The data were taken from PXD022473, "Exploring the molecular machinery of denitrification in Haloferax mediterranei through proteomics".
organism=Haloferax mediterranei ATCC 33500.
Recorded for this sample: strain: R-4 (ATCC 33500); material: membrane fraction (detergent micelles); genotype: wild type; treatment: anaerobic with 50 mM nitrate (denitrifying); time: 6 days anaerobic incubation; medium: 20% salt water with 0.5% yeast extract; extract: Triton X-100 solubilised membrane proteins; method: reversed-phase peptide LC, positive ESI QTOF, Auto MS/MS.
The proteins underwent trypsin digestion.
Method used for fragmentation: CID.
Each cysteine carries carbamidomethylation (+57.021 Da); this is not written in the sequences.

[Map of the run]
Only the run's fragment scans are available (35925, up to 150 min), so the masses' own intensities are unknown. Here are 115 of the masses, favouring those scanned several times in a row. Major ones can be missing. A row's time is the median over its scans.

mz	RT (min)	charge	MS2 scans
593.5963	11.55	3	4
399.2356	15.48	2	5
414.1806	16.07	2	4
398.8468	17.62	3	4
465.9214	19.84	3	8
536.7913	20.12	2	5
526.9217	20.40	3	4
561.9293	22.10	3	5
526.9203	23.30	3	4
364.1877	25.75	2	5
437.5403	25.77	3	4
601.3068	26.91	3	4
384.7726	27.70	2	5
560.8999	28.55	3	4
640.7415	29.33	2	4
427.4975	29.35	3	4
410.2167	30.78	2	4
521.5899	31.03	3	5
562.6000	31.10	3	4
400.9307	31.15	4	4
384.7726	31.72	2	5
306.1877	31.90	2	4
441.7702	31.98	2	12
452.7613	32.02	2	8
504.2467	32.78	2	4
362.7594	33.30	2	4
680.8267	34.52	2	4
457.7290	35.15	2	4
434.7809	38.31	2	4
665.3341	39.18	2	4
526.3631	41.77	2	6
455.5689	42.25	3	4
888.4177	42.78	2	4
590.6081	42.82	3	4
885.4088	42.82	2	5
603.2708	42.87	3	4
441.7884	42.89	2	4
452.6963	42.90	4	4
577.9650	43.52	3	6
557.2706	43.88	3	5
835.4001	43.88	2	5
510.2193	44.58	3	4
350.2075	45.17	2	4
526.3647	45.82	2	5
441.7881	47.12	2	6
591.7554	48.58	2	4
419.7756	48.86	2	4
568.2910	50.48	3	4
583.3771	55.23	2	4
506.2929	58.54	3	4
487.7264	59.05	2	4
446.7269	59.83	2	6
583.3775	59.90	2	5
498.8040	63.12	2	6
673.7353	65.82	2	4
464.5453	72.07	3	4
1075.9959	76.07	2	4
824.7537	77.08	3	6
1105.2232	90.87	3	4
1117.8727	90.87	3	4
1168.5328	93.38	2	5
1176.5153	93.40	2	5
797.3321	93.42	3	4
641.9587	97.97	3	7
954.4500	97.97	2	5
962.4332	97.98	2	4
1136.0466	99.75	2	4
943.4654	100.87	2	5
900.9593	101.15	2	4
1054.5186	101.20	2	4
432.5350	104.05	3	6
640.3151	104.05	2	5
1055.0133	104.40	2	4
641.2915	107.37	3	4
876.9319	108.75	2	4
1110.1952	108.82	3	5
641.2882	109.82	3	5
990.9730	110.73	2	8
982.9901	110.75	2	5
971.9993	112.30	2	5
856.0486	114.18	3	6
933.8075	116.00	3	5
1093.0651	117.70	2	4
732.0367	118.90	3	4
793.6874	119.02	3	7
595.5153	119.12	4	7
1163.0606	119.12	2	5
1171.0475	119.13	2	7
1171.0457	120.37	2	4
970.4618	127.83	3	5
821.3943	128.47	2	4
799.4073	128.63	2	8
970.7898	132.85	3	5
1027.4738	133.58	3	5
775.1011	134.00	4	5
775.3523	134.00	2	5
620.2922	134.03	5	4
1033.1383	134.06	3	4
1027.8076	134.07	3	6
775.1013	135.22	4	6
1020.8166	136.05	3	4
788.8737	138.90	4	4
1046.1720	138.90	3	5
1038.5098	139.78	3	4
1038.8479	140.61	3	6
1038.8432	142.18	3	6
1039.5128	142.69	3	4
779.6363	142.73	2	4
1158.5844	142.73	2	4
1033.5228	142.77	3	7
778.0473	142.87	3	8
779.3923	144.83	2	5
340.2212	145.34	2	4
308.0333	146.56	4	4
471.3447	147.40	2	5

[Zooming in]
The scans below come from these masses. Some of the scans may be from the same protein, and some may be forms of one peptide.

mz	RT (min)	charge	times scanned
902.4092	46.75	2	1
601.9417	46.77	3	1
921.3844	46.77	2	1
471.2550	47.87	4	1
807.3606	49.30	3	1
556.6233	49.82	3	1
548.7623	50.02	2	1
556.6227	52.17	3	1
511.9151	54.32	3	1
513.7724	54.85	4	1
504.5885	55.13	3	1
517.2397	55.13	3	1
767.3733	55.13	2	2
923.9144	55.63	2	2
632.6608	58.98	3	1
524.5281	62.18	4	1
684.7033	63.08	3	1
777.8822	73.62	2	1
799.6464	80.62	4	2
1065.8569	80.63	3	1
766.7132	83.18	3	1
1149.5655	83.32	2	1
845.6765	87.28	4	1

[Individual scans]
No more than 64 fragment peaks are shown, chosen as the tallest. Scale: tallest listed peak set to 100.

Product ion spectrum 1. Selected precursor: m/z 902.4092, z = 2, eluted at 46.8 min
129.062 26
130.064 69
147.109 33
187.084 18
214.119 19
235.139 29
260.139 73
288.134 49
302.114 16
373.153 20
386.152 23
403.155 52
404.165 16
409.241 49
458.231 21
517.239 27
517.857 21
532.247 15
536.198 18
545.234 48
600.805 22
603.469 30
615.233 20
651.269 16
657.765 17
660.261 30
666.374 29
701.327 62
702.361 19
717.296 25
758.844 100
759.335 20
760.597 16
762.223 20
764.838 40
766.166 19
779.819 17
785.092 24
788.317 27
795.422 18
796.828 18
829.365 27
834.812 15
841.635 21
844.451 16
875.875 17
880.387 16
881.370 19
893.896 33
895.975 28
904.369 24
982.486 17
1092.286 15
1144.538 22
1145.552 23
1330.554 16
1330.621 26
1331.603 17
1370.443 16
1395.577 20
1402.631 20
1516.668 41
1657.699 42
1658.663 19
Putative peptide: TWDAADYEGEKEYVK (confidence 99%)
Annotated peaks:
129.062 26 unknown
130.064 69 unknown
147.109 33 unknown
187.084 18 unknown
214.119 19 unknown
235.139 29 unknown
260.139 73 a2
288.134 49 b2
302.114 16 WD internal
373.153 20 WDA internal
386.152 23 unknown
403.155 52 b3
404.165 16 unknown
409.241 49 y3
458.231 21 unknown
517.239 27 a5
517.857 21 unknown
532.247 15 unknown
536.198 18 unknown
545.234 48 b5
600.805 22 unknown
603.469 30 unknown
615.233 20 unknown
651.269 16 unknown
657.765 17 unknown
660.261 30 b6
666.374 29 y5
701.327 62 y12 2+
702.361 19 unknown
717.296 25 unknown
758.844 100 y13 2+
759.335 20 unknown
760.597 16 unknown
762.223 20 unknown
764.838 40 unknown
766.166 19 unknown
779.819 17 b13 2+
785.092 24 unknown
788.317 27 unknown
795.422 18 y6
796.828 18 unknown
829.365 27 b14 2+
834.812 15 unknown
841.635 21 unknown
844.451 16 unknown
875.875 17 unknown
880.387 16 unknown
881.370 19 unknown
893.896 33 precursor-NH3 2+
895.975 28 unknown
904.369 24 unknown
982.486 17 unknown
1092.286 15 unknown
1144.538 22 y9
1145.552 23 unknown
1330.554 16 unknown
1330.621 26 y11
1331.603 17 unknown
1370.443 16 unknown
1395.577 20 b12
1402.631 20 unknown
1516.668 41 y13
1657.699 42 b14
1658.663 19 unknown

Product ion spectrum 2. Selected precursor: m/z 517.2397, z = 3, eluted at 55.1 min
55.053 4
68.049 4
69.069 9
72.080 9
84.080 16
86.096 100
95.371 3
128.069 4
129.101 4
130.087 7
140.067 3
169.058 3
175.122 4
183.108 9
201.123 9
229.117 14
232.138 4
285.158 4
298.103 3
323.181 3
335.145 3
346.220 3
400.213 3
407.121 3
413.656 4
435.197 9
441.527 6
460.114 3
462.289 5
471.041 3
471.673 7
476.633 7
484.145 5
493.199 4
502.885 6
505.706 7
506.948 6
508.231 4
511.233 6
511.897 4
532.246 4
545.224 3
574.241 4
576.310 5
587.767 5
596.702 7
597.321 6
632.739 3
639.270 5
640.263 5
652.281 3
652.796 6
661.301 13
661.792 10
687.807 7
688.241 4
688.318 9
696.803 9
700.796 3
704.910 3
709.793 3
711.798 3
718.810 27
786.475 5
Putative peptide: none found

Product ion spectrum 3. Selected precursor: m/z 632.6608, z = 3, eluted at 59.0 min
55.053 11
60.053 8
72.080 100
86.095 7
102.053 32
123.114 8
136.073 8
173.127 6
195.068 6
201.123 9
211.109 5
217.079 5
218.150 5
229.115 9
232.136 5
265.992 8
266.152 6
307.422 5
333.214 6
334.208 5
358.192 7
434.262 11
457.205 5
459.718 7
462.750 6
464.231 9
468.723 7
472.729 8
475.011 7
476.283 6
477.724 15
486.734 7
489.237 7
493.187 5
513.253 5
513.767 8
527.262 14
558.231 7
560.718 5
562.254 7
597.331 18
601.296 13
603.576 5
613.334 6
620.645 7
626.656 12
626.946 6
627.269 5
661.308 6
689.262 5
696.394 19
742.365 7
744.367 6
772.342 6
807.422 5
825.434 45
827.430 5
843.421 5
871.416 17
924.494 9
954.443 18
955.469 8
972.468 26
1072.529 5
Putative peptide: VERIDEETVEVYTSVK (confidence 99%)
Annotated peaks:
55.053 11 unknown
60.053 8 unknown
72.080 100 Imm-V
86.095 7 Imm-L/I
102.053 32 unknown
123.114 8 unknown
136.073 8 Imm-Y
173.127 6 unknown
195.068 6 unknown
201.123 9 a2
211.109 5 b2-H2O
217.079 5 unknown
218.150 5 unknown
229.115 9 b2
232.136 5 unknown
265.992 8 unknown
266.152 6 unknown
307.422 5 unknown
333.214 6 y3
334.208 5 unknown
358.192 7 unknown
434.262 11 y4
457.205 5 unknown
459.718 7 unknown
462.750 6 y8 2+
464.231 9 unknown
468.723 7 unknown
472.729 8 unknown
475.011 7 unknown
476.283 6 unknown
477.724 15 b8-H2O 2+
486.734 7 b8 2+
489.237 7 unknown
493.187 5 unknown
513.253 5 unknown
513.767 8 unknown
527.262 14 b9-H2O 2+
558.231 7 unknown
560.718 5 unknown
562.254 7 unknown
597.331 18 y5
601.296 13 unknown
603.576 5 unknown
613.334 6 b5
620.645 7 unknown
626.656 12 precursor-H2O 3+
626.946 6 unknown
627.269 5 unknown
661.308 6 unknown
689.262 5 unknown
696.394 19 y6
742.365 7 b6
744.367 6 unknown
772.342 6 unknown
807.422 5 y7-H2O
825.434 45 y7
827.430 5 unknown
843.421 5 a7
871.416 17 b7
924.494 9 y8
954.443 18 b8-H2O
955.469 8 unknown
972.468 26 b8
1072.529 5 unknown

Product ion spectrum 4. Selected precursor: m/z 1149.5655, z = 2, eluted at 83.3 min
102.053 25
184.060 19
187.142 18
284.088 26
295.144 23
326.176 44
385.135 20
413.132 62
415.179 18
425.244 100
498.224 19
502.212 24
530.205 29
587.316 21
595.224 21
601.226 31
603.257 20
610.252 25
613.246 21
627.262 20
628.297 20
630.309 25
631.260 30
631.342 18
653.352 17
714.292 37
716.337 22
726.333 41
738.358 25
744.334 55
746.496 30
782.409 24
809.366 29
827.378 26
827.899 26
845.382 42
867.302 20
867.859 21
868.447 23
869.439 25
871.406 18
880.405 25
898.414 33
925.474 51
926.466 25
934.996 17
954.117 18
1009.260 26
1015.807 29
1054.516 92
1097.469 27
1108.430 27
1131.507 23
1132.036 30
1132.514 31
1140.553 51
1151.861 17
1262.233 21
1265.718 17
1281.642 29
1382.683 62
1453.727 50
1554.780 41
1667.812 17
Putative peptide: EGDEVTLTATNIEGSQDIVHGL (confidence 99%)
Annotated peaks:
102.053 25 a1
184.060 19 unknown
187.142 18 unknown
284.088 26 b3-H2O
295.144 23 unknown
326.176 44 y3
385.135 20 unknown
413.132 62 b4-H2O
415.179 18 unknown
425.244 100 y4
498.224 19 unknown
502.212 24 a5
530.205 29 b5
587.316 21 unknown
595.224 21 unknown
601.226 31 unknown
603.257 20 a6
610.252 25 unknown
613.246 21 b6-H2O
627.262 20 unknown
628.297 20 unknown
630.309 25 unknown
631.260 30 b6
631.342 18 unknown
653.352 17 y6
714.292 37 unknown
716.337 22 a7
726.333 41 b7-H2O
738.358 25 unknown
744.334 55 b7
746.496 30 unknown
782.409 24 unknown
809.366 29 unknown
827.378 26 b8-H2O
827.899 26 unknown
845.382 42 b8
867.302 20 unknown
867.859 21 unknown
868.447 23 y8
869.439 25 unknown
871.406 18 unknown
880.405 25 unknown
898.414 33 b9-H2O
925.474 51 y9
926.466 25 unknown
934.996 17 unknown
954.117 18 unknown
1009.260 26 unknown
1015.807 29 unknown
1054.516 92 y10
1097.469 27 unknown
1108.430 27 unknown
1131.507 23 b11
1132.036 30 unknown
1132.514 31 b11 iso1
1140.553 51 precursor-H2O 2+
1151.861 17 unknown
1262.233 21 unknown
1265.718 17 unknown
1281.642 29 y12
1382.683 62 y13
1453.727 50 y14
1554.780 41 y15
1667.812 17 unknown

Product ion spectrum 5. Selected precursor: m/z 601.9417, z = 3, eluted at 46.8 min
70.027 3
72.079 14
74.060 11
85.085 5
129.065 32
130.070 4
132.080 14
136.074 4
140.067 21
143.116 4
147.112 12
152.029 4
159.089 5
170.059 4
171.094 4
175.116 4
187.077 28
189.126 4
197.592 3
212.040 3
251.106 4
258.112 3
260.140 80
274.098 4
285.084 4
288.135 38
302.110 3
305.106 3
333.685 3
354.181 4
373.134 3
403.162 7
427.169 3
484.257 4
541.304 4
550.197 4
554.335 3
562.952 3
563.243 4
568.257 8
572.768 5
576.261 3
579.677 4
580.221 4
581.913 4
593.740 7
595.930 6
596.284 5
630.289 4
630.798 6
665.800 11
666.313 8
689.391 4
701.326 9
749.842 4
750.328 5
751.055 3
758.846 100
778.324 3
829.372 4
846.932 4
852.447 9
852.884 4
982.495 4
Same neutral mass as scan 1, in a different charge state and at about the same time. The peaks in common include that scan's b2, b3, y12 2+ and y13 2+.
Putative peptide: TWDAADYEGEKEYVK (confidence 99%)
Annotated peaks:
70.027 3 unknown
72.079 14 Imm-V
74.060 11 y1 2+
85.085 5 unknown
129.065 32 unknown
130.070 4 unknown
132.080 14 unknown
136.074 4 Imm-Y
140.067 21 unknown
143.116 4 unknown
147.112 12 y1
152.029 4 unknown
159.089 5 Imm-W
170.059 4 unknown
171.094 4 unknown
175.116 4 unknown
187.077 28 unknown
189.126 4 unknown
197.592 3 unknown
212.040 3 unknown
251.106 4 unknown
258.112 3 unknown
260.140 80 a2
274.098 4 unknown
285.084 4 unknown
288.135 38 b2
302.110 3 WD internal
305.106 3 unknown
333.685 3 unknown
354.181 4 unknown
373.134 3 DAAD internal
403.162 7 b3
427.169 3 unknown
484.257 4 unknown
541.304 4 unknown
550.197 4 unknown
554.335 3 unknown
562.952 3 unknown
563.243 4 unknown
568.257 8 y14 3+
572.768 5 y9 2+
576.261 3 unknown
579.677 4 unknown
580.221 4 unknown
581.913 4 unknown
593.740 7 unknown
595.930 6 precursor-H2O 3+
596.284 5 unknown
630.289 4 y10 2+
630.798 6 unknown
665.800 11 y11 2+
666.313 8 unknown
689.391 4 unknown
701.326 9 y12 2+
749.842 4 y13-H2O 2+
750.328 5 y13-NH3 2+
751.055 3 unknown
758.846 100 y13 2+
778.324 3 unknown
829.372 4 unknown
846.932 4 unknown
852.447 9 y7
852.884 4 unknown
982.495 4 unknown

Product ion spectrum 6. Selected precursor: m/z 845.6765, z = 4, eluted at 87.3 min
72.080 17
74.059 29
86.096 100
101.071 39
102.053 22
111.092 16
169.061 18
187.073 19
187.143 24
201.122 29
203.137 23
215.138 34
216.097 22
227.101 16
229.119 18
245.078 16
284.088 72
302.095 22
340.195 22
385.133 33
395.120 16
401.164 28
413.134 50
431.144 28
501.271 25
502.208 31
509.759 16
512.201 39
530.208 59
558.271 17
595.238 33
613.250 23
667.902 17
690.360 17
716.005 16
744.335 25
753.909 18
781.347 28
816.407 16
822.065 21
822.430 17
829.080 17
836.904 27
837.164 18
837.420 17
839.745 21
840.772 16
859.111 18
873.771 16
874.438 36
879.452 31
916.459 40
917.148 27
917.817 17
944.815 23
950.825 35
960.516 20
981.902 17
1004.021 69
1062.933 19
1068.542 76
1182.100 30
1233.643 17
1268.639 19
Putative peptide: EGDEVTLTATNIEGSQDIVHGLAIPEHNVHLA (confidence 90%)
Annotated peaks:
72.080 17 Imm-V
74.059 29 Imm-T
86.096 100 Imm-L/I
101.071 39 Imm-Q
102.053 22 a1
111.092 16 unknown
169.061 18 b2-H2O
187.073 19 b2
187.143 24 TL-CO internal
201.122 29 VT internal
203.137 23 y2
215.138 34 TL internal
216.097 22 TN internal
227.101 16 PE internal
229.119 18 EV internal
245.078 16 DE internal
284.088 72 b3-H2O
302.095 22 b3
340.195 22 y3
385.133 33 unknown
395.120 16 unknown
401.164 28 GDEV internal
413.134 50 b4-H2O
431.144 28 b4
501.271 25 unknown
502.208 31 unknown
509.759 16 unknown
512.201 39 b5-H2O
530.208 59 b5
558.271 17 unknown
595.238 33 unknown
613.250 23 b6-H2O
667.902 17 unknown
690.360 17 y6
716.005 16 unknown
744.335 25 b7
753.909 18 y14 2+
781.347 28 unknown
816.407 16 unknown
822.065 21 unknown
822.430 17 unknown
829.080 17 unknown
836.904 27 unknown
837.164 18 unknown
837.420 17 unknown
839.745 21 unknown
840.772 16 unknown
859.111 18 unknown
873.771 16 unknown
874.438 36 unknown
879.452 31 y25 3+
916.459 40 y8
917.148 27 y26 3+
917.817 17 unknown
944.815 23 unknown
950.825 35 y27 3+
960.516 20 unknown
981.902 17 unknown
1004.021 69 y19 2+
1062.933 19 unknown
1068.542 76 y20 2+
1182.100 30 y22 2+
1233.643 17 unknown
1268.639 19 unknown

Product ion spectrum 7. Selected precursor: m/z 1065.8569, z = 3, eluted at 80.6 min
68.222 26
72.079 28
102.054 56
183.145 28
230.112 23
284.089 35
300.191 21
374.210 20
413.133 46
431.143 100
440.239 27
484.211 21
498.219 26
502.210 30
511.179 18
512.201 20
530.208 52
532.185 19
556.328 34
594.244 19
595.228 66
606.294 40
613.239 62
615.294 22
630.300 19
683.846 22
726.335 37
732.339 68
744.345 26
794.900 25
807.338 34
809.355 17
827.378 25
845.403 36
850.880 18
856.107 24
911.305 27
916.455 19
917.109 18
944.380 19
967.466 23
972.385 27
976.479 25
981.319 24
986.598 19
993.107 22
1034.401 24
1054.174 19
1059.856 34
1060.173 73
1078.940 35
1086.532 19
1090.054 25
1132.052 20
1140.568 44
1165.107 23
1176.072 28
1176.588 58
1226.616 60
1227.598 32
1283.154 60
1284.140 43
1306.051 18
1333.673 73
Compared with scan 6, the neutral mass is about 184.13 Da lighter. Recurring here: that scan's b4, b5 and b7. Moved by the same mass, divided by the ion's charge: that scan's y8 to 732.339 (y6 here), y20 2+ to 976.479 (y18 2+ here), y22 2+ to 1090.054 (y20 2+ here).
Putative peptide: EGDEVTLTATNIEGSQDIVHGLAIPEHNVH (confidence 90%)
Annotated peaks:
68.222 26 unknown
72.079 28 Imm-V
102.054 56 a1
183.145 28 unknown
230.112 23 unknown
284.089 35 b3-H2O
300.191 21 unknown
374.210 20 unknown
413.133 46 b4-H2O
431.143 100 b4
440.239 27 unknown
484.211 21 unknown
498.219 26 unknown
502.210 30 unknown
511.179 18 unknown
512.201 20 b5-H2O
530.208 52 b5
532.185 19 unknown
556.328 34 unknown
594.244 19 unknown
595.228 66 unknown
606.294 40 unknown
613.239 62 b6-H2O
615.294 22 unknown
630.300 19 unknown
683.846 22 unknown
726.335 37 b7-H2O
732.339 68 y6
744.345 26 b7
794.900 25 unknown
807.338 34 unknown
809.355 17 unknown
827.378 25 b8-H2O
845.403 36 b8
850.880 18 unknown
856.107 24 unknown
911.305 27 unknown
916.455 19 y8
917.109 18 unknown
944.380 19 unknown
967.466 23 y18-H2O 2+
972.385 27 unknown
976.479 25 y18 2+
981.319 24 unknown
986.598 19 unknown
993.107 22 unknown
1034.401 24 unknown
1054.174 19 unknown
1059.856 34 precursor-H2O 3+
1060.173 73 precursor-NH3 3+
1078.940 35 unknown
1086.532 19 unknown
1090.054 25 y20 2+
1132.052 20 b22-NH3 2+
1140.568 44 b22 2+
1165.107 23 unknown
1176.072 28 b23 2+
1176.588 58 unknown
1226.616 60 y23 2+
1227.598 32 b12-NH3
1283.154 60 y24 2+
1284.140 43 unknown
1306.051 18 unknown
1333.673 73 y25 2+

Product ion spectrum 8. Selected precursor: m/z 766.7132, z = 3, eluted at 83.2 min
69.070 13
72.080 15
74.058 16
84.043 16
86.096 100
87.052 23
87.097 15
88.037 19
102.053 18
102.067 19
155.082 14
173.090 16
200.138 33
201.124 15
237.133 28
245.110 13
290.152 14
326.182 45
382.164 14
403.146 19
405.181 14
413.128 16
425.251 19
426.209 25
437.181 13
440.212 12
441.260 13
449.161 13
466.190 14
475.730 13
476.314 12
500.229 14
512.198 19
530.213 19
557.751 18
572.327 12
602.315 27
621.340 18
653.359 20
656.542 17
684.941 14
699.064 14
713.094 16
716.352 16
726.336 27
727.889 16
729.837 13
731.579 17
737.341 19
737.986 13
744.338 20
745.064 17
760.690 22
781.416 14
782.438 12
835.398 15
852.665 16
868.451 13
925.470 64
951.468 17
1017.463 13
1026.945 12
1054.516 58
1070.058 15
The same neutral mass as scan 4, in a different charge state and at about the same time. Recurring here: that scan's b5, b7, y3, y4, y6, y8, y9 and y10.
Putative peptide: EGDEVTLTATNIEGSQDIVHGL (confidence 90%)
Annotated peaks:
69.070 13 unknown
72.080 15 Imm-V
74.058 16 unknown
84.043 16 Imm-E-H2O
86.096 100 Imm-L/I
87.052 23 unknown
87.097 15 unknown
88.037 19 unknown
102.053 18 a1
102.067 19 unknown
155.082 14 TA-H2O internal
173.090 16 TA internal
200.138 33 unknown
201.124 15 VT internal
237.133 28 VH internal
245.110 13 unknown
290.152 14 unknown
326.182 45 y3
382.164 14 unknown
403.146 19 unknown
405.181 14 unknown
413.128 16 b4-H2O
425.251 19 y4
426.209 25 y8-NH3 2+
437.181 13 unknown
440.212 12 unknown
441.260 13 unknown
449.161 13 unknown
466.190 14 unknown
475.730 13 unknown
476.314 12 unknown
500.229 14 unknown
512.198 19 b5-H2O
530.213 19 b5
557.751 18 unknown
572.327 12 unknown
602.315 27 unknown
621.340 18 unknown
653.359 20 y6
656.542 17 unknown
684.941 14 unknown
699.064 14 unknown
713.094 16 unknown
716.352 16 unknown
726.336 27 b7-H2O
727.889 16 unknown
729.837 13 unknown
731.579 17 unknown
737.341 19 unknown
737.986 13 unknown
744.338 20 b7
745.064 17 unknown
760.690 22 precursor-H2O 3+
781.416 14 y7
782.438 12 unknown
835.398 15 unknown
852.665 16 unknown
868.451 13 y8
925.470 64 y9
951.468 17 unknown
1017.463 13 b10
1026.945 12 unknown
1054.516 58 y10
1070.058 15 unknown

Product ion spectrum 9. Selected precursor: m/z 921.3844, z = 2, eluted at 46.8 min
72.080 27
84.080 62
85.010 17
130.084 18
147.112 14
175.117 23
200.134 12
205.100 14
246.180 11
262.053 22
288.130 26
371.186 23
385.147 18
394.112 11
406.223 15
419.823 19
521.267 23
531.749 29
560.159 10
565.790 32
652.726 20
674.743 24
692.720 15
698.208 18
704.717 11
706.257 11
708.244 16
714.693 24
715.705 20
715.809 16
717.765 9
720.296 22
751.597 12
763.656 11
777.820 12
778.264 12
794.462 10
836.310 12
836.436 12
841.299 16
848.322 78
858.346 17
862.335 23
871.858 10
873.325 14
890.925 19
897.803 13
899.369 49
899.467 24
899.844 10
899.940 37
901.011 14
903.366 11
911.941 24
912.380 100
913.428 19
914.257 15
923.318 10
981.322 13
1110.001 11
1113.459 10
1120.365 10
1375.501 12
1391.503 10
Putative peptide: none found

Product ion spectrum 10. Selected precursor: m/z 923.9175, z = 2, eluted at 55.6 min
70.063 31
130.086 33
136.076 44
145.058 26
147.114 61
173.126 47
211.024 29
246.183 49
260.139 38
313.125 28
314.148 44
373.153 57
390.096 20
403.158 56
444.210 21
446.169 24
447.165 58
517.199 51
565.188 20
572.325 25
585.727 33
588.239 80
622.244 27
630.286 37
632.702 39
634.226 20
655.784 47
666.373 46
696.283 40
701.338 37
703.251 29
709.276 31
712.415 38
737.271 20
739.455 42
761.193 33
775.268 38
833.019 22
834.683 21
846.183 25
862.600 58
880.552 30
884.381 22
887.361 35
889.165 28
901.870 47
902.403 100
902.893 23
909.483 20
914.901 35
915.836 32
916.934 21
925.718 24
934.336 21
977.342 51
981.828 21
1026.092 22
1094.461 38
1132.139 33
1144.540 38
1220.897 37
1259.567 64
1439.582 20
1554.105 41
Against scan 1, the neutral mass is about 43.02 Da heavier. The peaks in common include scan 1's y5, y9 and y12 2+. Shifted by that mass: that scan's b3 to 446.169, b5 to 588.239.
Putative peptide: [+43.0058]-TWDAADYEGEKEYVK (confidence 90%)
Annotated peaks:
70.063 31 unknown
130.086 33 y1-NH3
136.076 44 Imm-Y
145.058 26 b1
147.114 61 y1
173.126 47 unknown
211.024 29 unknown
246.183 49 y2
260.139 38 unknown
313.125 28 b2-H2O
314.148 44 unknown
373.153 57 unknown
390.096 20 unknown
403.158 56 unknown
444.210 21 unknown
446.169 24 b3
447.165 58 unknown
517.199 51 b4
565.188 20 unknown
572.325 25 unknown
585.727 33 unknown
588.239 80 b5
622.244 27 unknown
630.286 37 y10 2+
632.702 39 unknown
634.226 20 unknown
655.784 47 unknown
666.373 46 y5
696.283 40 unknown
701.338 37 y12 2+
703.251 29 b6
709.276 31 unknown
712.415 38 unknown
737.271 20 unknown
739.455 42 unknown
761.193 33 unknown
775.268 38 unknown
833.019 22 unknown
834.683 21 unknown
846.183 25 unknown
862.600 58 unknown
880.552 30 unknown
884.381 22 unknown
887.361 35 unknown
889.165 28 unknown
901.870 47 unknown
902.403 100 unknown
902.893 23 unknown
909.483 20 unknown
914.901 35 precursor-H2O 2+
915.836 32 unknown
916.934 21 unknown
925.718 24 unknown
934.336 21 unknown
977.342 51 b8-H2O
981.828 21 unknown
1026.092 22 unknown
1094.461 38 unknown
1132.139 33 unknown
1144.540 38 y9
1220.897 37 unknown
1259.567 64 y10
1439.582 20 unknown
1554.105 41 unknown

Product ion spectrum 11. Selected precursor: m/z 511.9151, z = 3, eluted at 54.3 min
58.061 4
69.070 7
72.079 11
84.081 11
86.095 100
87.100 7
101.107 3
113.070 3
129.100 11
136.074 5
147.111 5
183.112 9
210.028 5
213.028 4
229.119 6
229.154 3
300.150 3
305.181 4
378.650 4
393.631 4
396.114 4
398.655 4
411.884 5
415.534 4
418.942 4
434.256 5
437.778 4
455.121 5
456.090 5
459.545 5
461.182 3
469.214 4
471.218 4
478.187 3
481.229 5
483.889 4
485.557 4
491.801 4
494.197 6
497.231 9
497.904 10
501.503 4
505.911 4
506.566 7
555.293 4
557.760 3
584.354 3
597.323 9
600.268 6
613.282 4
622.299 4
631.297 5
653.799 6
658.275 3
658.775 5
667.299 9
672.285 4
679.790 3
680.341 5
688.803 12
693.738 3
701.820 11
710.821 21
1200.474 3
Putative peptide: IDEETVEVYTSVK with a sodium ion in place of a proton (+21.982 Da) (unlocalised) (confidence 40%)
Annotated peaks:
58.061 4 unknown
69.070 7 unknown
72.079 11 Imm-V
84.081 11 Imm-K-NH3
86.095 100 Imm-L/I
87.100 7 Imm-L/I iso1
101.107 3 Imm-K
113.070 3 unknown
129.100 11 y1-H2O
136.074 5 Imm-Y
147.111 5 y1
183.112 9 unknown
210.028 5 unknown
213.028 4 unknown
229.119 6 b2
229.154 3 y2-NH3
300.150 3 unknown
305.181 4 unknown
378.650 4 unknown
393.631 4 unknown
396.114 4 unknown
398.655 4 unknown
411.884 5 unknown
415.534 4 unknown
418.942 4 unknown
434.256 5 y4
437.778 4 unknown
455.121 5 unknown
456.090 5 unknown
459.545 5 unknown
461.182 3 unknown
469.214 4 unknown
471.218 4 unknown
478.187 3 unknown
481.229 5 unknown
483.889 4 unknown
485.557 4 unknown
491.801 4 unknown
494.197 6 unknown
497.231 9 unknown
497.904 10 unknown
501.503 4 unknown
505.911 4 precursor-H2O 3+
506.566 7 unknown
555.293 4 unknown
557.760 3 unknown
584.354 3 unknown
597.323 9 y5
600.268 6 unknown
613.282 4 unknown
622.299 4 unknown
631.297 5 unknown
653.799 6 unknown
658.275 3 unknown
658.775 5 unknown
667.299 9 unknown
672.285 4 unknown
679.790 3 unknown
680.341 5 unknown
688.803 12 unknown
693.738 3 unknown
701.820 11 y12-H2O 2+
710.821 21 y12 2+
1200.474 3 unknown

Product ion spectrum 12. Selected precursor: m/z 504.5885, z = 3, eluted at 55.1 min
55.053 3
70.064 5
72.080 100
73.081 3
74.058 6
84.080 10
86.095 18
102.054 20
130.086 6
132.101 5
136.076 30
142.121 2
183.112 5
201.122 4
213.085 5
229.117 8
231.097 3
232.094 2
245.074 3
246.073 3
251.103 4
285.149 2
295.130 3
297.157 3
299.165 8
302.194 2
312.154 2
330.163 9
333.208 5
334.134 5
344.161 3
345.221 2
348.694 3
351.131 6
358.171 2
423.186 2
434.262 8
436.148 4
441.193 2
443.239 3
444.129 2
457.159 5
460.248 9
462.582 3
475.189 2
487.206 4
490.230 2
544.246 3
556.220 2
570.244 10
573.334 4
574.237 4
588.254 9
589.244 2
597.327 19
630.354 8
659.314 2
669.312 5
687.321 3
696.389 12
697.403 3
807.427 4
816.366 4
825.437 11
Compared with scan 3, the neutral mass is about 384.22 Da lighter. The peaks in common include that scan's y3, y4, y5, y6 and y7. Moved by the same mass: scan 3's b5 to 229.117 (b2 here), b7 to 487.206 (b4 here), b8 to 588.254 (b5 here).
Putative peptide: IDEETVEVYTSVK (confidence 99%)
Annotated peaks:
55.053 3 unknown
70.064 5 unknown
72.080 100 Imm-V
73.081 3 unknown
74.058 6 unknown
84.080 10 Imm-K-NH3
86.095 18 Imm-L/I
102.054 20 Imm-E
130.086 6 y1-NH3
132.101 5 unknown
136.076 30 Imm-Y
142.121 2 unknown
183.112 5 unknown
201.122 4 a2
213.085 5 ET-H2O internal
229.117 8 b2
231.097 3 ET internal
232.094 2 unknown
245.074 3 unknown
246.073 3 unknown
251.103 4 unknown
285.149 2 unknown
295.130 3 unknown
297.157 3 unknown
299.165 8 y5 2+
302.194 2 unknown
312.154 2 unknown
330.163 9 a3
333.208 5 y3
334.134 5 unknown
344.161 3 unknown
345.221 2 unknown
348.694 3 y6 2+
351.131 6 unknown
358.171 2 unknown
423.186 2 unknown
434.262 8 y4
436.148 4 unknown
441.193 2 unknown
443.239 3 unknown
444.129 2 unknown
457.159 5 unknown
460.248 9 unknown
462.582 3 unknown
475.189 2 unknown
487.206 4 b4
490.230 2 unknown
544.246 3 unknown
556.220 2 unknown
570.244 10 b5-H2O
573.334 4 unknown
574.237 4 unknown
588.254 9 b5
589.244 2 unknown
597.327 19 y5
630.354 8 unknown
659.314 2 unknown
669.312 5 b6-H2O
687.321 3 b6
696.389 12 y6
697.403 3 unknown
807.427 4 y7-H2O
816.366 4 b7
825.437 11 y7

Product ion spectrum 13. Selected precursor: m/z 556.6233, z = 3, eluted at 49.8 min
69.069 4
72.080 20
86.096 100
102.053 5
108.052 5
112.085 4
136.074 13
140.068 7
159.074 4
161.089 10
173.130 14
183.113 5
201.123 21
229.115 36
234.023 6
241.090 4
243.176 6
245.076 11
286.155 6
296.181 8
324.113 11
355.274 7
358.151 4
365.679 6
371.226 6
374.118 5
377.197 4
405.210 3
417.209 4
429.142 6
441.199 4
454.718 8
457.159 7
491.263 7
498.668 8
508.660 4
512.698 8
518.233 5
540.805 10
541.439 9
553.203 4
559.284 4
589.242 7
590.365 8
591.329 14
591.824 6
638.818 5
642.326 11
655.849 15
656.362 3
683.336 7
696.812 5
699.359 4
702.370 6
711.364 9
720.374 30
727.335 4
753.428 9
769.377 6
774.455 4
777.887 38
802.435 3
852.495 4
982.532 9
Relative to scan 12, this peptide measures about 156.10 Da heavier. The peaks in common include scan 12's b2. Shifted by that mass: scan 12's y4 to 590.365 (y5 here), y5 to 753.428 (y6 here), y6 to 852.495 (y7 here).
Putative peptide: IDEETVEVYTSVKR (confidence 99%)
Annotated peaks:
69.069 4 unknown
72.080 20 Imm-V
86.096 100 Imm-L/I
102.053 5 unknown
108.052 5 unknown
112.085 4 Imm-R-NH3
136.074 13 Imm-Y
140.068 7 unknown
159.074 4 unknown
161.089 10 unknown
173.130 14 unknown
183.113 5 unknown
201.123 21 a2
229.115 36 b2
234.023 6 unknown
241.090 4 unknown
243.176 6 unknown
245.076 11 DE internal
286.155 6 unknown
296.181 8 unknown
324.113 11 unknown
355.274 7 unknown
358.151 4 unknown
365.679 6 unknown
371.226 6 unknown
374.118 5 DEE internal
377.197 4 unknown
405.210 3 unknown
417.209 4 unknown
429.142 6 unknown
441.199 4 unknown
454.718 8 unknown
457.159 7 unknown
491.263 7 y8 2+
498.668 8 unknown
508.660 4 unknown
512.698 8 unknown
518.233 5 unknown
540.805 10 y9 2+
541.439 9 unknown
553.203 4 unknown
559.284 4 unknown
589.242 7 unknown
590.365 8 y5
591.329 14 y10 2+
591.824 6 unknown
638.818 5 unknown
642.326 11 unknown
655.849 15 y11 2+
656.362 3 unknown
683.336 7 unknown
696.812 5 unknown
699.359 4 unknown
702.370 6 unknown
711.364 9 y12-H2O 2+
720.374 30 y12 2+
727.335 4 unknown
753.428 9 y6
769.377 6 y13-NH3 2+
774.455 4 unknown
777.887 38 y13 2+
802.435 3 unknown
852.495 4 y7
982.532 9 unknown

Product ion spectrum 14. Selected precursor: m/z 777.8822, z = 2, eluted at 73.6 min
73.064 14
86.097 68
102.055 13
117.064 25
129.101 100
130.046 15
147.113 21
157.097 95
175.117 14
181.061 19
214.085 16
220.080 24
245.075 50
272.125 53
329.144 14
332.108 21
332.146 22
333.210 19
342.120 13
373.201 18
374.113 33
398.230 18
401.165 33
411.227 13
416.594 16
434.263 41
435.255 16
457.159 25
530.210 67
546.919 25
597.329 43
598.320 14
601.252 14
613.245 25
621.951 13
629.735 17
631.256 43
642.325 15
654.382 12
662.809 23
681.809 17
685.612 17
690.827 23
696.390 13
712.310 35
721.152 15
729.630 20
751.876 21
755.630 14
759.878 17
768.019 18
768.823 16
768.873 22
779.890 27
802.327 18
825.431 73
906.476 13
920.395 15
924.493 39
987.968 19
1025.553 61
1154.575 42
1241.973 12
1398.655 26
Relative to scan 12, this peptide measures about 43.01 Da heavier. Recurring here: that scan's y3, y4, y5, y6 and y7. Moved by the same mass: scan 12's b2 to 272.125, b4 to 530.210, b5 to 631.256.
Putative peptide: [+43.0058]-IDEETVEVYTSVK (confidence 90%)
Annotated peaks:
73.064 14 unknown
86.097 68 Imm-L/I
102.055 13 Imm-E
117.064 25 unknown
129.101 100 a1
130.046 15 unknown
147.113 21 y1
157.097 95 b1
175.117 14 unknown
181.061 19 unknown
214.085 16 unknown
220.080 24 unknown
245.075 50 DE internal
272.125 53 b2
329.144 14 unknown
332.108 21 unknown
332.146 22 unknown
333.210 19 y3
342.120 13 unknown
373.201 18 unknown
374.113 33 unknown
398.230 18 unknown
401.165 33 b3
411.227 13 unknown
416.594 16 unknown
434.263 41 y4
435.255 16 unknown
457.159 25 unknown
530.210 67 b4
546.919 25 unknown
597.329 43 y5
598.320 14 unknown
601.252 14 unknown
613.245 25 b5-H2O
621.951 13 unknown
629.735 17 unknown
631.256 43 b5
642.325 15 y11 2+
654.382 12 unknown
662.809 23 unknown
681.809 17 unknown
685.612 17 unknown
690.827 23 y12-H2O 2+
696.390 13 y6
712.310 35 b6-H2O
721.152 15 unknown
729.630 20 unknown
751.876 21 unknown
755.630 14 unknown
759.878 17 unknown
768.019 18 unknown
768.823 16 unknown
768.873 22 precursor-H2O 2+
779.890 27 unknown
802.327 18 unknown
825.431 73 y7
906.476 13 y8-H2O
920.395 15 unknown
924.493 39 y8
987.968 19 unknown
1025.553 61 y9
1154.575 42 y10
1241.973 12 unknown
1398.655 26 y12

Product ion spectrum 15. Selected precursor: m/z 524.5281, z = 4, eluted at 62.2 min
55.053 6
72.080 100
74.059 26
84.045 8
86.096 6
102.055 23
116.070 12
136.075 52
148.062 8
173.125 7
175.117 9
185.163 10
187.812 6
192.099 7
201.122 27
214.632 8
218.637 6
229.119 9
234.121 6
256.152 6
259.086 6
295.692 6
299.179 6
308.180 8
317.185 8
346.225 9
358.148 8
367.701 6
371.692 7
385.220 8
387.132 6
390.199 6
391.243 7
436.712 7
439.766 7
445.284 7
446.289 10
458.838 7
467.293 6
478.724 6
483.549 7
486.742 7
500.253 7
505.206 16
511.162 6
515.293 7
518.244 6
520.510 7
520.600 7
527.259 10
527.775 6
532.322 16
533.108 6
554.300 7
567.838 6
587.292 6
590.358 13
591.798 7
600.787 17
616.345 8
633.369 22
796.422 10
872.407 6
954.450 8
Against scan 3, this peptide measures about 199.12 Da heavier. Recurring here: that scan's b2 and b8 2+. Moved by the same mass: scan 3's y4 to 633.369 (y5 here).
Putative peptide: VERIDEETVEVYTSVK[+43.0058]R (confidence 90%)
Annotated peaks:
55.053 6 unknown
72.080 100 Imm-V
74.059 26 Imm-T
84.045 8 Imm-E-H2O
86.096 6 Imm-L/I
102.055 23 Imm-E
116.070 12 unknown
136.075 52 Imm-Y
148.062 8 unknown
173.125 7 unknown
175.117 9 y1
185.163 10 unknown
187.812 6 unknown
192.099 7 unknown
201.122 27 a2
214.632 8 y3-NH3 2+
218.637 6 unknown
229.119 9 b2
234.121 6 unknown
256.152 6 unknown
259.086 6 unknown
295.692 6 unknown
299.179 6 unknown
308.180 8 y5-H2O 2+
317.185 8 y5 2+
346.225 9 y2
358.148 8 unknown
367.701 6 unknown
371.692 7 b6 2+
385.220 8 b3
387.132 6 unknown
390.199 6 y6-NH3 2+
391.243 7 unknown
436.712 7 unknown
439.766 7 unknown
445.284 7 y3
446.289 10 unknown
458.838 7 unknown
467.293 6 unknown
478.724 6 unknown
483.549 7 unknown
486.742 7 b8 2+
500.253 7 unknown
505.206 16 unknown
511.162 6 unknown
515.293 7 y4-NH3
518.244 6 unknown
520.510 7 unknown
520.600 7 unknown
527.259 10 b9-H2O 2+
527.775 6 unknown
532.322 16 y4
533.108 6 unknown
554.300 7 unknown
567.838 6 unknown
587.292 6 unknown
590.358 13 unknown
591.798 7 unknown
600.787 17 b10 2+
616.345 8 y5-NH3
633.369 22 y5
796.422 10 y6
872.407 6 unknown
954.450 8 b8-H2O

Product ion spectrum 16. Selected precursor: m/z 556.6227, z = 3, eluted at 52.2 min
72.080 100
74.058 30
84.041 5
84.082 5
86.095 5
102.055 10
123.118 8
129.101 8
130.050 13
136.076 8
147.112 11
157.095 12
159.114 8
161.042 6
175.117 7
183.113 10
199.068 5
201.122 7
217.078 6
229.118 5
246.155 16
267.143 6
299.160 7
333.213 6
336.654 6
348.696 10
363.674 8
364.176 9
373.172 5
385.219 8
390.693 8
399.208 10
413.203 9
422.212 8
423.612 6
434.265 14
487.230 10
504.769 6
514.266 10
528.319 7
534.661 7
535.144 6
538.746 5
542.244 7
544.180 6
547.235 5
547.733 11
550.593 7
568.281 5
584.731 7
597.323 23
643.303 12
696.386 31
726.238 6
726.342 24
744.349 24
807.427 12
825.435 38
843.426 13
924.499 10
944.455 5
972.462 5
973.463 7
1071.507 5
Relative to scan 12, the neutral mass is about 156.10 Da heavier. Recurring here: scan 12's y3, y4, y5, y5 2+, y6, y6 2+ and y7. Shifted by that mass: scan 12's b2 to 385.219 (b3 here), b4 to 643.303 (b5 here), b5 to 744.349 (b6 here), b6 to 843.426 (b7 here), b7 to 972.462 (b8 here).
Putative peptide: RIDEETVEVYTSVK (confidence 99%)
Annotated peaks:
72.080 100 Imm-V
74.058 30 Imm-T
84.041 5 unknown
84.082 5 Imm-K-NH3
86.095 5 Imm-L/I
102.055 10 Imm-E
123.118 8 unknown
129.101 8 y1-H2O
130.050 13 unknown
136.076 8 Imm-Y
147.112 11 y1
157.095 12 unknown
159.114 8 unknown
161.042 6 unknown
175.117 7 unknown
183.113 10 TV-H2O internal
199.068 5 unknown
201.122 7 TV internal
217.078 6 unknown
229.118 5 ID internal
246.155 16 unknown
267.143 6 unknown
299.160 7 y5 2+
333.213 6 y3
336.654 6 unknown
348.696 10 y6 2+
363.674 8 b6-H2O 2+
364.176 9 unknown
373.172 5 unknown
385.219 8 b3
390.693 8 unknown
399.208 10 unknown
413.203 9 b7-H2O 2+
422.212 8 b7 2+
423.612 6 unknown
434.265 14 y4
487.230 10 unknown
504.769 6 y9-NH3 2+
514.266 10 b4
528.319 7 unknown
534.661 7 unknown
535.144 6 unknown
538.746 5 unknown
542.244 7 unknown
544.180 6 unknown
547.235 5 unknown
547.733 11 unknown
550.593 7 unknown
568.281 5 unknown
584.731 7 unknown
597.323 23 y5
643.303 12 b5
696.386 31 y6
726.238 6 unknown
726.342 24 b6-H2O
744.349 24 b6
807.427 12 y7-H2O
825.435 38 y7
843.426 13 b7
924.499 10 y8
944.455 5 unknown
972.462 5 b8
973.463 7 unknown
1071.507 5 unknown

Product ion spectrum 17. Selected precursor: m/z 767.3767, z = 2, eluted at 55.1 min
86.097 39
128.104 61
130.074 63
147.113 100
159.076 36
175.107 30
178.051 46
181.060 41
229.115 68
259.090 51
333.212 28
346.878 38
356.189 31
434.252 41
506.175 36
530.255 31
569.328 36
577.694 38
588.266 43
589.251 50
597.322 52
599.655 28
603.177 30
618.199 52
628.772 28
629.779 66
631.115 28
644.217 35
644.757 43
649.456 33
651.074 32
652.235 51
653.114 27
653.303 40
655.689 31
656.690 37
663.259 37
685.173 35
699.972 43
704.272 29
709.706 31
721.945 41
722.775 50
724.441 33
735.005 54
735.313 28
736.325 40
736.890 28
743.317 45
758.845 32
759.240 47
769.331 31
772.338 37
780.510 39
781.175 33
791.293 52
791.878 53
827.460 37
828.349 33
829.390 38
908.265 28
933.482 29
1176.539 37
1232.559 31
Putative peptide: IDEETVEVYTSVK with a sodium ion in place of a proton (+21.982 Da); the site is not settled (confidence 30%)
Annotated peaks:
86.097 39 Imm-L/I
128.104 61 unknown
130.074 63 unknown
147.113 100 y1
159.076 36 unknown
175.107 30 unknown
178.051 46 unknown
181.060 41 unknown
229.115 68 b2
259.090 51 unknown
333.212 28 y3
346.878 38 unknown
356.189 31 unknown
434.252 41 y4
506.175 36 unknown
530.255 31 unknown
569.328 36 unknown
577.694 38 unknown
588.266 43 unknown
589.251 50 unknown
597.322 52 y5
599.655 28 unknown
603.177 30 unknown
618.199 52 unknown
628.772 28 unknown
629.779 66 unknown
631.115 28 unknown
644.217 35 unknown
644.757 43 unknown
649.456 33 unknown
651.074 32 unknown
652.235 51 unknown
653.114 27 unknown
653.303 40 y11 2+
655.689 31 unknown
656.690 37 unknown
663.259 37 unknown
685.173 35 unknown
699.972 43 unknown
704.272 29 unknown
709.706 31 unknown
721.945 41 unknown
722.775 50 unknown
724.441 33 unknown
735.005 54 unknown
735.313 28 unknown
736.325 40 unknown
736.890 28 unknown
743.317 45 unknown
758.845 32 precursor-NH3 2+
759.240 47 unknown
769.331 31 unknown
772.338 37 unknown
780.510 39 unknown
781.175 33 unknown
791.293 52 unknown
791.878 53 unknown
827.460 37 unknown
828.349 33 unknown
829.390 38 y7-H2O
908.265 28 unknown
933.482 29 unknown
1176.539 37 unknown
1232.559 31 unknown

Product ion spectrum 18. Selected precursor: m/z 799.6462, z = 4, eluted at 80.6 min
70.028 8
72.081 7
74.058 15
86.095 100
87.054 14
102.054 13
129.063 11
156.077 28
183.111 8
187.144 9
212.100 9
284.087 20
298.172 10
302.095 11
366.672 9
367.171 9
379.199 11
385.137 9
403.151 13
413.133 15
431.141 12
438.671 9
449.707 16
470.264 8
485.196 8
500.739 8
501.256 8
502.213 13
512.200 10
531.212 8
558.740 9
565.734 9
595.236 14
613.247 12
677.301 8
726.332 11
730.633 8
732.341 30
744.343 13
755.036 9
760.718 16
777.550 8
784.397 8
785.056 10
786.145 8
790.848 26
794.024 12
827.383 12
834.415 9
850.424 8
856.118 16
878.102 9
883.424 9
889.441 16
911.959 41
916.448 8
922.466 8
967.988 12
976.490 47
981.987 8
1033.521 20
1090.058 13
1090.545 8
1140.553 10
The same neutral mass as scan 7, at another charge and at about the same time. The peaks in common include that scan's b4, b7, b22 2+, y6, y8, y18 2+ and y20 2+.
Putative peptide: EGDEVTLTATNIEGSQDIVHGLAIPEHNVH (confidence 90%)
Annotated peaks:
70.028 8 unknown
72.081 7 Imm-V
74.058 15 unknown
86.095 100 Imm-L/I
87.054 14 unknown
102.054 13 a1
129.063 11 unknown
156.077 28 y1
183.111 8 unknown
187.144 9 unknown
212.100 9 unknown
284.087 20 b3-H2O
298.172 10 unknown
302.095 11 b3
366.672 9 y6 2+
367.171 9 unknown
379.199 11 unknown
385.137 9 unknown
403.151 13 unknown
413.133 15 b4-H2O
431.141 12 b4
438.671 9 unknown
449.707 16 unknown
470.264 8 unknown
485.196 8 unknown
500.739 8 unknown
501.256 8 unknown
502.213 13 unknown
512.200 10 b5-H2O
531.212 8 unknown
558.740 9 unknown
565.734 9 unknown
595.236 14 unknown
613.247 12 b6-H2O
677.301 8 unknown
726.332 11 b7-H2O
730.633 8 unknown
732.341 30 y6
744.343 13 b7
755.036 9 unknown
760.718 16 y21 3+
777.550 8 unknown
784.397 8 y22 3+
785.056 10 unknown
786.145 8 unknown
790.848 26 unknown
794.024 12 unknown
827.383 12 b8-H2O
834.415 9 unknown
850.424 8 unknown
856.118 16 unknown
878.102 9 unknown
883.424 9 unknown
889.441 16 y25 3+
911.959 41 y17 2+
916.448 8 y8
922.466 8 y26 3+
967.988 12 y18-NH3 2+
976.490 47 y18 2+
981.987 8 unknown
1033.521 20 unknown
1090.058 13 y20 2+
1090.545 8 unknown
1140.553 10 b22 2+

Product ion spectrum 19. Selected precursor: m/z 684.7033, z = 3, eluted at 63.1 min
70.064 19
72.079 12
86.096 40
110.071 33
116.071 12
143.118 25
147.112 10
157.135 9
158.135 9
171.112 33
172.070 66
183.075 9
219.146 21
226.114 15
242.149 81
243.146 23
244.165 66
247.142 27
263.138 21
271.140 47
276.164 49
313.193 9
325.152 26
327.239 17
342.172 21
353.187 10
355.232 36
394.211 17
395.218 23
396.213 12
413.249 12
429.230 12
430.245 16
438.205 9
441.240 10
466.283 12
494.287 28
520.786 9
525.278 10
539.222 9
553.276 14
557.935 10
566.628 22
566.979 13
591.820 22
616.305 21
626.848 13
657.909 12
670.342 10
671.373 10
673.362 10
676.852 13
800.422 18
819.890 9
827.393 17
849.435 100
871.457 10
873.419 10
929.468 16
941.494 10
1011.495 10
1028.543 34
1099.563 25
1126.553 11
Putative peptide: GLAIPEHNVHLALAPQDTR (confidence 80%)
Annotated peaks:
70.064 19 Imm-P
72.079 12 Imm-V
86.096 40 Imm-L/I
110.071 33 Imm-H
116.071 12 unknown
143.118 25 a2
147.112 10 unknown
157.135 9 unknown
158.135 9 unknown
171.112 33 b2
172.070 66 unknown
183.075 9 unknown
219.146 21 unknown
226.114 15 unknown
242.149 81 b3
243.146 23 unknown
244.165 66 unknown
247.142 27 unknown
263.138 21 unknown
271.140 47 unknown
276.164 49 y2
313.193 9 unknown
325.152 26 unknown
327.239 17 a4
342.172 21 unknown
353.187 10 unknown
355.232 36 b4
394.211 17 unknown
395.218 23 unknown
396.213 12 unknown
413.249 12 unknown
429.230 12 unknown
430.245 16 unknown
438.205 9 unknown
441.240 10 unknown
466.283 12 unknown
494.287 28 unknown
520.786 9 unknown
525.278 10 unknown
539.222 9 unknown
553.276 14 unknown
557.935 10 unknown
566.628 22 unknown
566.979 13 unknown
591.820 22 unknown
616.305 21 y5
626.848 13 b12 2+
657.909 12 unknown
670.342 10 unknown
671.373 10 unknown
673.362 10 unknown
676.852 13 unknown
800.422 18 y7
819.890 9 unknown
827.393 17 unknown
849.435 100 y15 2+
871.457 10 y8
873.419 10 unknown
929.468 16 unknown
941.494 10 y17 2+
1011.495 10 unknown
1028.543 34 unknown
1099.563 25 unknown
1126.553 11 unknown

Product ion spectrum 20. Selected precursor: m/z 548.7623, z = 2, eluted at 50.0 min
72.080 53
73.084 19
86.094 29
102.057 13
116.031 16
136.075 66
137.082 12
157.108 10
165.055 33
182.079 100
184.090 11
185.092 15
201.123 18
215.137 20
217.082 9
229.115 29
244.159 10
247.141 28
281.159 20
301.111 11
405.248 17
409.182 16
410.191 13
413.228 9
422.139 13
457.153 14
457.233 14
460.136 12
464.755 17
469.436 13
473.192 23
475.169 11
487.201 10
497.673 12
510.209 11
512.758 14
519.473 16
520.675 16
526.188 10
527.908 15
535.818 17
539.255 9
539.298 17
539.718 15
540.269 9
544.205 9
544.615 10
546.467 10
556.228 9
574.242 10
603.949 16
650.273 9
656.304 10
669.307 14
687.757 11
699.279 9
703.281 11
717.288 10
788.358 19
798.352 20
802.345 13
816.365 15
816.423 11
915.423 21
Against scan 12, the neutral mass is about 415.23 Da lighter. The peaks in common include that scan's b2, b4 and b7.
Putative peptide: IDEETVEVY (confidence 90%)
Annotated peaks:
72.080 53 Imm-V
73.084 19 unknown
86.094 29 Imm-L/I
102.057 13 unknown
116.031 16 unknown
136.075 66 Imm-Y
137.082 12 unknown
157.108 10 unknown
165.055 33 unknown
182.079 100 y1
184.090 11 unknown
185.092 15 unknown
201.123 18 a2
215.137 20 unknown
217.082 9 unknown
229.115 29 b2
244.159 10 unknown
247.141 28 unknown
281.159 20 unknown
301.111 11 unknown
405.248 17 unknown
409.182 16 unknown
410.191 13 y3
413.228 9 unknown
422.139 13 unknown
457.153 14 unknown
457.233 14 unknown
460.136 12 unknown
464.755 17 unknown
469.436 13 unknown
473.192 23 unknown
475.169 11 unknown
487.201 10 b4
497.673 12 unknown
510.209 11 unknown
512.758 14 unknown
519.473 16 unknown
520.675 16 unknown
526.188 10 unknown
527.908 15 unknown
535.818 17 unknown
539.255 9 unknown
539.298 17 unknown
539.718 15 unknown
540.269 9 unknown
544.205 9 unknown
544.615 10 unknown
546.467 10 unknown
556.228 9 unknown
574.242 10 unknown
603.949 16 unknown
650.273 9 unknown
656.304 10 unknown
669.307 14 b6-H2O
687.757 11 unknown
699.279 9 unknown
703.281 11 unknown
717.288 10 unknown
788.358 19 a7
798.352 20 b7-H2O
802.345 13 unknown
816.365 15 b7
816.423 11 unknown
915.423 21 b8

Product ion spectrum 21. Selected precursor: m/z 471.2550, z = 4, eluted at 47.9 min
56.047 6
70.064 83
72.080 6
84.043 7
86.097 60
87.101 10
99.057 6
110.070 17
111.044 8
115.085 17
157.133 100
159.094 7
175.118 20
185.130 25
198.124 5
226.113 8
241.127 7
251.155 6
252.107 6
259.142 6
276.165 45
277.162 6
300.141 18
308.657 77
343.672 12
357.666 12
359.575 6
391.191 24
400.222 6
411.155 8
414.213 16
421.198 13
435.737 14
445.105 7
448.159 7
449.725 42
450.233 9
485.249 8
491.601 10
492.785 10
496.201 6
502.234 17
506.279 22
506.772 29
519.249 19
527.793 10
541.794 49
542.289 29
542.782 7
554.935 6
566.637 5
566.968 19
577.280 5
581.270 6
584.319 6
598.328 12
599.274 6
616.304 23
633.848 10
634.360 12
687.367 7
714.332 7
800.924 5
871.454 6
Putative peptide: AIPEHNVHLALAPQDTR (confidence 99%)
Annotated peaks:
56.047 6 unknown
70.064 83 Imm-P
72.080 6 Imm-V
84.043 7 unknown
86.097 60 Imm-L/I
87.101 10 Imm-L/I iso1
99.057 6 unknown
110.070 17 Imm-H
111.044 8 unknown
115.085 17 unknown
157.133 100 a2
159.094 7 unknown
175.118 20 y1
185.130 25 b2
198.124 5 unknown
226.113 8 unknown
241.127 7 unknown
251.155 6 unknown
252.107 6 HN internal
259.142 6 y2-NH3
276.165 45 y2
277.162 6 unknown
300.141 18 y5-NH3 2+
308.657 77 y5 2+
343.672 12 unknown
357.666 12 unknown
359.575 6 unknown
391.191 24 y3
400.222 6 unknown
411.155 8 unknown
414.213 16 unknown
421.198 13 unknown
435.737 14 unknown
445.105 7 unknown
448.159 7 unknown
449.725 42 b8 2+
450.233 9 unknown
485.249 8 unknown
491.601 10 unknown
492.785 10 y9 2+
496.201 6 unknown
502.234 17 y4-NH3
506.279 22 b9 2+
506.772 29 unknown
519.249 19 y4
527.793 10 unknown
541.794 49 b10 2+
542.289 29 unknown
542.782 7 unknown
554.935 6 unknown
566.637 5 y15 3+
566.968 19 unknown
577.280 5 unknown
581.270 6 unknown
584.319 6 unknown
598.328 12 b11 2+
599.274 6 y5-NH3
616.304 23 y5
633.848 10 b12 2+
634.360 12 unknown
687.367 7 unknown
714.332 7 PEHNVH internal
800.924 5 y14 2+
871.454 6 y8

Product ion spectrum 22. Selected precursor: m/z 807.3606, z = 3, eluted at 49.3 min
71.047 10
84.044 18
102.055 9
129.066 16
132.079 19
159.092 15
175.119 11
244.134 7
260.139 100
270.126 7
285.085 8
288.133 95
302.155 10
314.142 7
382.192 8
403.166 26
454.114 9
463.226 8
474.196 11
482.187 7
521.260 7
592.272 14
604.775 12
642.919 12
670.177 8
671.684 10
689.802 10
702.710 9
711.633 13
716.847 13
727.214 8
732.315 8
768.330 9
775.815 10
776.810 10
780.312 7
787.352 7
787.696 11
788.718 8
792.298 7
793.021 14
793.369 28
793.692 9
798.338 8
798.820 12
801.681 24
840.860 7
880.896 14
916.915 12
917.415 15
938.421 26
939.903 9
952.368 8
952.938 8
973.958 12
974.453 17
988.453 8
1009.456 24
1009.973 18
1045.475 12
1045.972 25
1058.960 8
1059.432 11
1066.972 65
Putative peptide: TWDAADYEGEK[+43.0058]EYVKESNSR (confidence 50%) or TWDAADYEGEKEYVK[+43.0058]ESNSR (confidence 30%)
Annotated peaks (best match):
71.047 10 unknown
84.044 18 Imm-E-H2O
102.055 9 Imm-E
129.066 16 unknown
132.079 19 unknown
159.092 15 Imm-W
175.119 11 y1
244.134 7 unknown
260.139 100 a2
270.126 7 b2-H2O
285.085 8 unknown
288.133 95 b2
302.155 10 unknown
314.142 7 unknown
382.192 8 unknown
403.166 26 b3
454.114 9 unknown
463.226 8 y4
474.196 11 b4
482.187 7 unknown
521.260 7 unknown
592.272 14 y5
604.775 12 unknown
642.919 12 unknown
670.177 8 unknown
671.684 10 unknown
689.802 10 unknown
702.710 9 unknown
711.633 13 unknown
716.847 13 unknown
727.214 8 unknown
732.315 8 unknown
768.330 9 unknown
775.815 10 unknown
776.810 10 unknown
780.312 7 unknown
787.352 7 unknown
787.696 11 unknown
788.718 8 unknown
792.298 7 unknown
793.021 14 unknown
793.369 28 unknown
793.692 9 unknown
798.338 8 unknown
798.820 12 unknown
801.681 24 precursor-NH3 3+
840.860 7 unknown
880.896 14 y14 2+
916.915 12 unknown
917.415 15 unknown
938.421 26 y15 2+
939.903 9 unknown
952.368 8 b8
952.938 8 unknown
973.958 12 unknown
974.453 17 unknown
988.453 8 unknown
1009.456 24 y17 2+
1009.973 18 unknown
1045.475 12 unknown
1045.972 25 unknown
1058.960 8 unknown
1059.432 11 unknown
1066.972 65 y18 2+

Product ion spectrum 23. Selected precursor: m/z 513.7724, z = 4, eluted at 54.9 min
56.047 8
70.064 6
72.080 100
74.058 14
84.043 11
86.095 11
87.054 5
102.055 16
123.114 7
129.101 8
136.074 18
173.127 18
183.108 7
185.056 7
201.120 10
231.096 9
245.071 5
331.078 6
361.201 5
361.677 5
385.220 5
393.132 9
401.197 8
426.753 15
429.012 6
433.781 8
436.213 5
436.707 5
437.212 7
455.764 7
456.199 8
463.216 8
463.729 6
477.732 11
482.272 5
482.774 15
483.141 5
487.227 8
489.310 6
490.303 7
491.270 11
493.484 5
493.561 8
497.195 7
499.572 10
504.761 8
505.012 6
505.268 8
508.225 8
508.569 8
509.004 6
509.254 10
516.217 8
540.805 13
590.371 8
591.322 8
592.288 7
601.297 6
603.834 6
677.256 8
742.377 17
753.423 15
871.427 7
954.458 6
Relative to scan 3, this peptide measures about 156.10 Da heavier. Recurring here: that scan's b6 and b7. Moved by the same mass, divided by the ion's charge: scan 3's b2 to 385.220 (b3 here), y3 to 489.310 (y4 here), y4 to 590.371 (y5 here), y5 to 753.423 (y6 here), y8 2+ to 540.805 (y9 2+ here).
Putative peptide: VERIDEETVEVYTSVKR (confidence 99%)
Annotated peaks:
56.047 8 unknown
70.064 6 unknown
72.080 100 Imm-V
74.058 14 unknown
84.043 11 Imm-E-H2O
86.095 11 Imm-L/I
87.054 5 unknown
102.055 16 Imm-E
123.114 7 unknown
129.101 8 unknown
136.074 18 Imm-Y
173.127 18 unknown
183.108 7 unknown
185.056 7 unknown
201.120 10 a2
231.096 9 ET internal
245.071 5 unknown
331.078 6 unknown
361.201 5 unknown
361.677 5 unknown
385.220 5 b3
393.132 9 unknown
401.197 8 unknown
426.753 15 y7 2+
429.012 6 unknown
433.781 8 unknown
436.213 5 b7 2+
436.707 5 unknown
437.212 7 unknown
455.764 7 unknown
456.199 8 unknown
463.216 8 unknown
463.729 6 unknown
477.732 11 b8-H2O 2+
482.272 5 y8-H2O 2+
482.774 15 unknown
483.141 5 unknown
487.227 8 unknown
489.310 6 y4
490.303 7 unknown
491.270 11 y8 2+
493.484 5 unknown
493.561 8 unknown
497.195 7 unknown
499.572 10 unknown
504.761 8 unknown
505.012 6 unknown
505.268 8 unknown
508.225 8 unknown
508.569 8 unknown
509.004 6 unknown
509.254 10 unknown
516.217 8 unknown
540.805 13 y9 2+
590.371 8 y5
591.322 8 y10 2+
592.288 7 b10-NH3 2+
601.297 6 unknown
603.834 6 unknown
677.256 8 unknown
742.377 17 b6
753.423 15 y6
871.427 7 b7
954.458 6 b8-H2O

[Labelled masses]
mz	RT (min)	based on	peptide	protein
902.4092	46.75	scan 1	TWDAADYEGEKEYVK	nosZ
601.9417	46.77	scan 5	TWDAADYEGEKEYVK	nosZ
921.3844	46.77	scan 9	unassigned	-
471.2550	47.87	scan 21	AIPEHNVHLALAPQDTR	nosZ
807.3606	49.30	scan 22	TWDAADYEGEK[+43.0058]EYVKESNSR (only a guess)	nosZ, if the peptide is right
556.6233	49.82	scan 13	IDEETVEVYTSVKR	nosZ
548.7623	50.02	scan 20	IDEETVEVY	nosZ
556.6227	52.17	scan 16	RIDEETVEVYTSVK	nosZ
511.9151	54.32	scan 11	IDEETVEVYTSVK + a sodium ion in place of a proton (+21.982 Da) (site open) (only a guess)	nosZ, if the peptide is right
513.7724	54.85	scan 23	VERIDEETVEVYTSVKR	nosZ
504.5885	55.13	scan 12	IDEETVEVYTSVK	nosZ
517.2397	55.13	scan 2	unassigned	-
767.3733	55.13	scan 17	IDEETVEVYTSVK with a sodium ion in place of a proton (+21.982 Da); the site is not settled (only a guess)	nosZ, if the peptide is right
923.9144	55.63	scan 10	[+43.0058]-TWDAADYEGEKEYVK	nosZ
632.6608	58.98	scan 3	VERIDEETVEVYTSVK	nosZ
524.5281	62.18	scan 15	VERIDEETVEVYTSVK[+43.0058]R	nosZ
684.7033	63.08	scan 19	GLAIPEHNVHLALAPQDTR (uncertain)	nosZ, if the peptide is right
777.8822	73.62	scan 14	[+43.0058]-IDEETVEVYTSVK	nosZ
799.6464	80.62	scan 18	EGDEVTLTATNIEGSQDIVHGLAIPEHNVH	nosZ
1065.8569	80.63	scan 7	EGDEVTLTATNIEGSQDIVHGLAIPEHNVH	nosZ
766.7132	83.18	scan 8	EGDEVTLTATNIEGSQDIVHGL	nosZ
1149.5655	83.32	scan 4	EGDEVTLTATNIEGSQDIVHGL	nosZ
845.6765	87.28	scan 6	EGDEVTLTATNIEGSQDIVHGLAIPEHNVHLA	nosZ

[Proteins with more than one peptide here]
- Scans 1, 3, 4, 5, 6, 7, 8, 10, 12, 13, 14, 15, 16, 18, 20, 21 and 23: 11 peptides of Nitrous-oxide reductase (nosZ, I3R9L6). These scans cover residues 547-561, 567-583 and 595-633 of its 670 residues. Scans 11, 17, 19 and 22 may belong here too.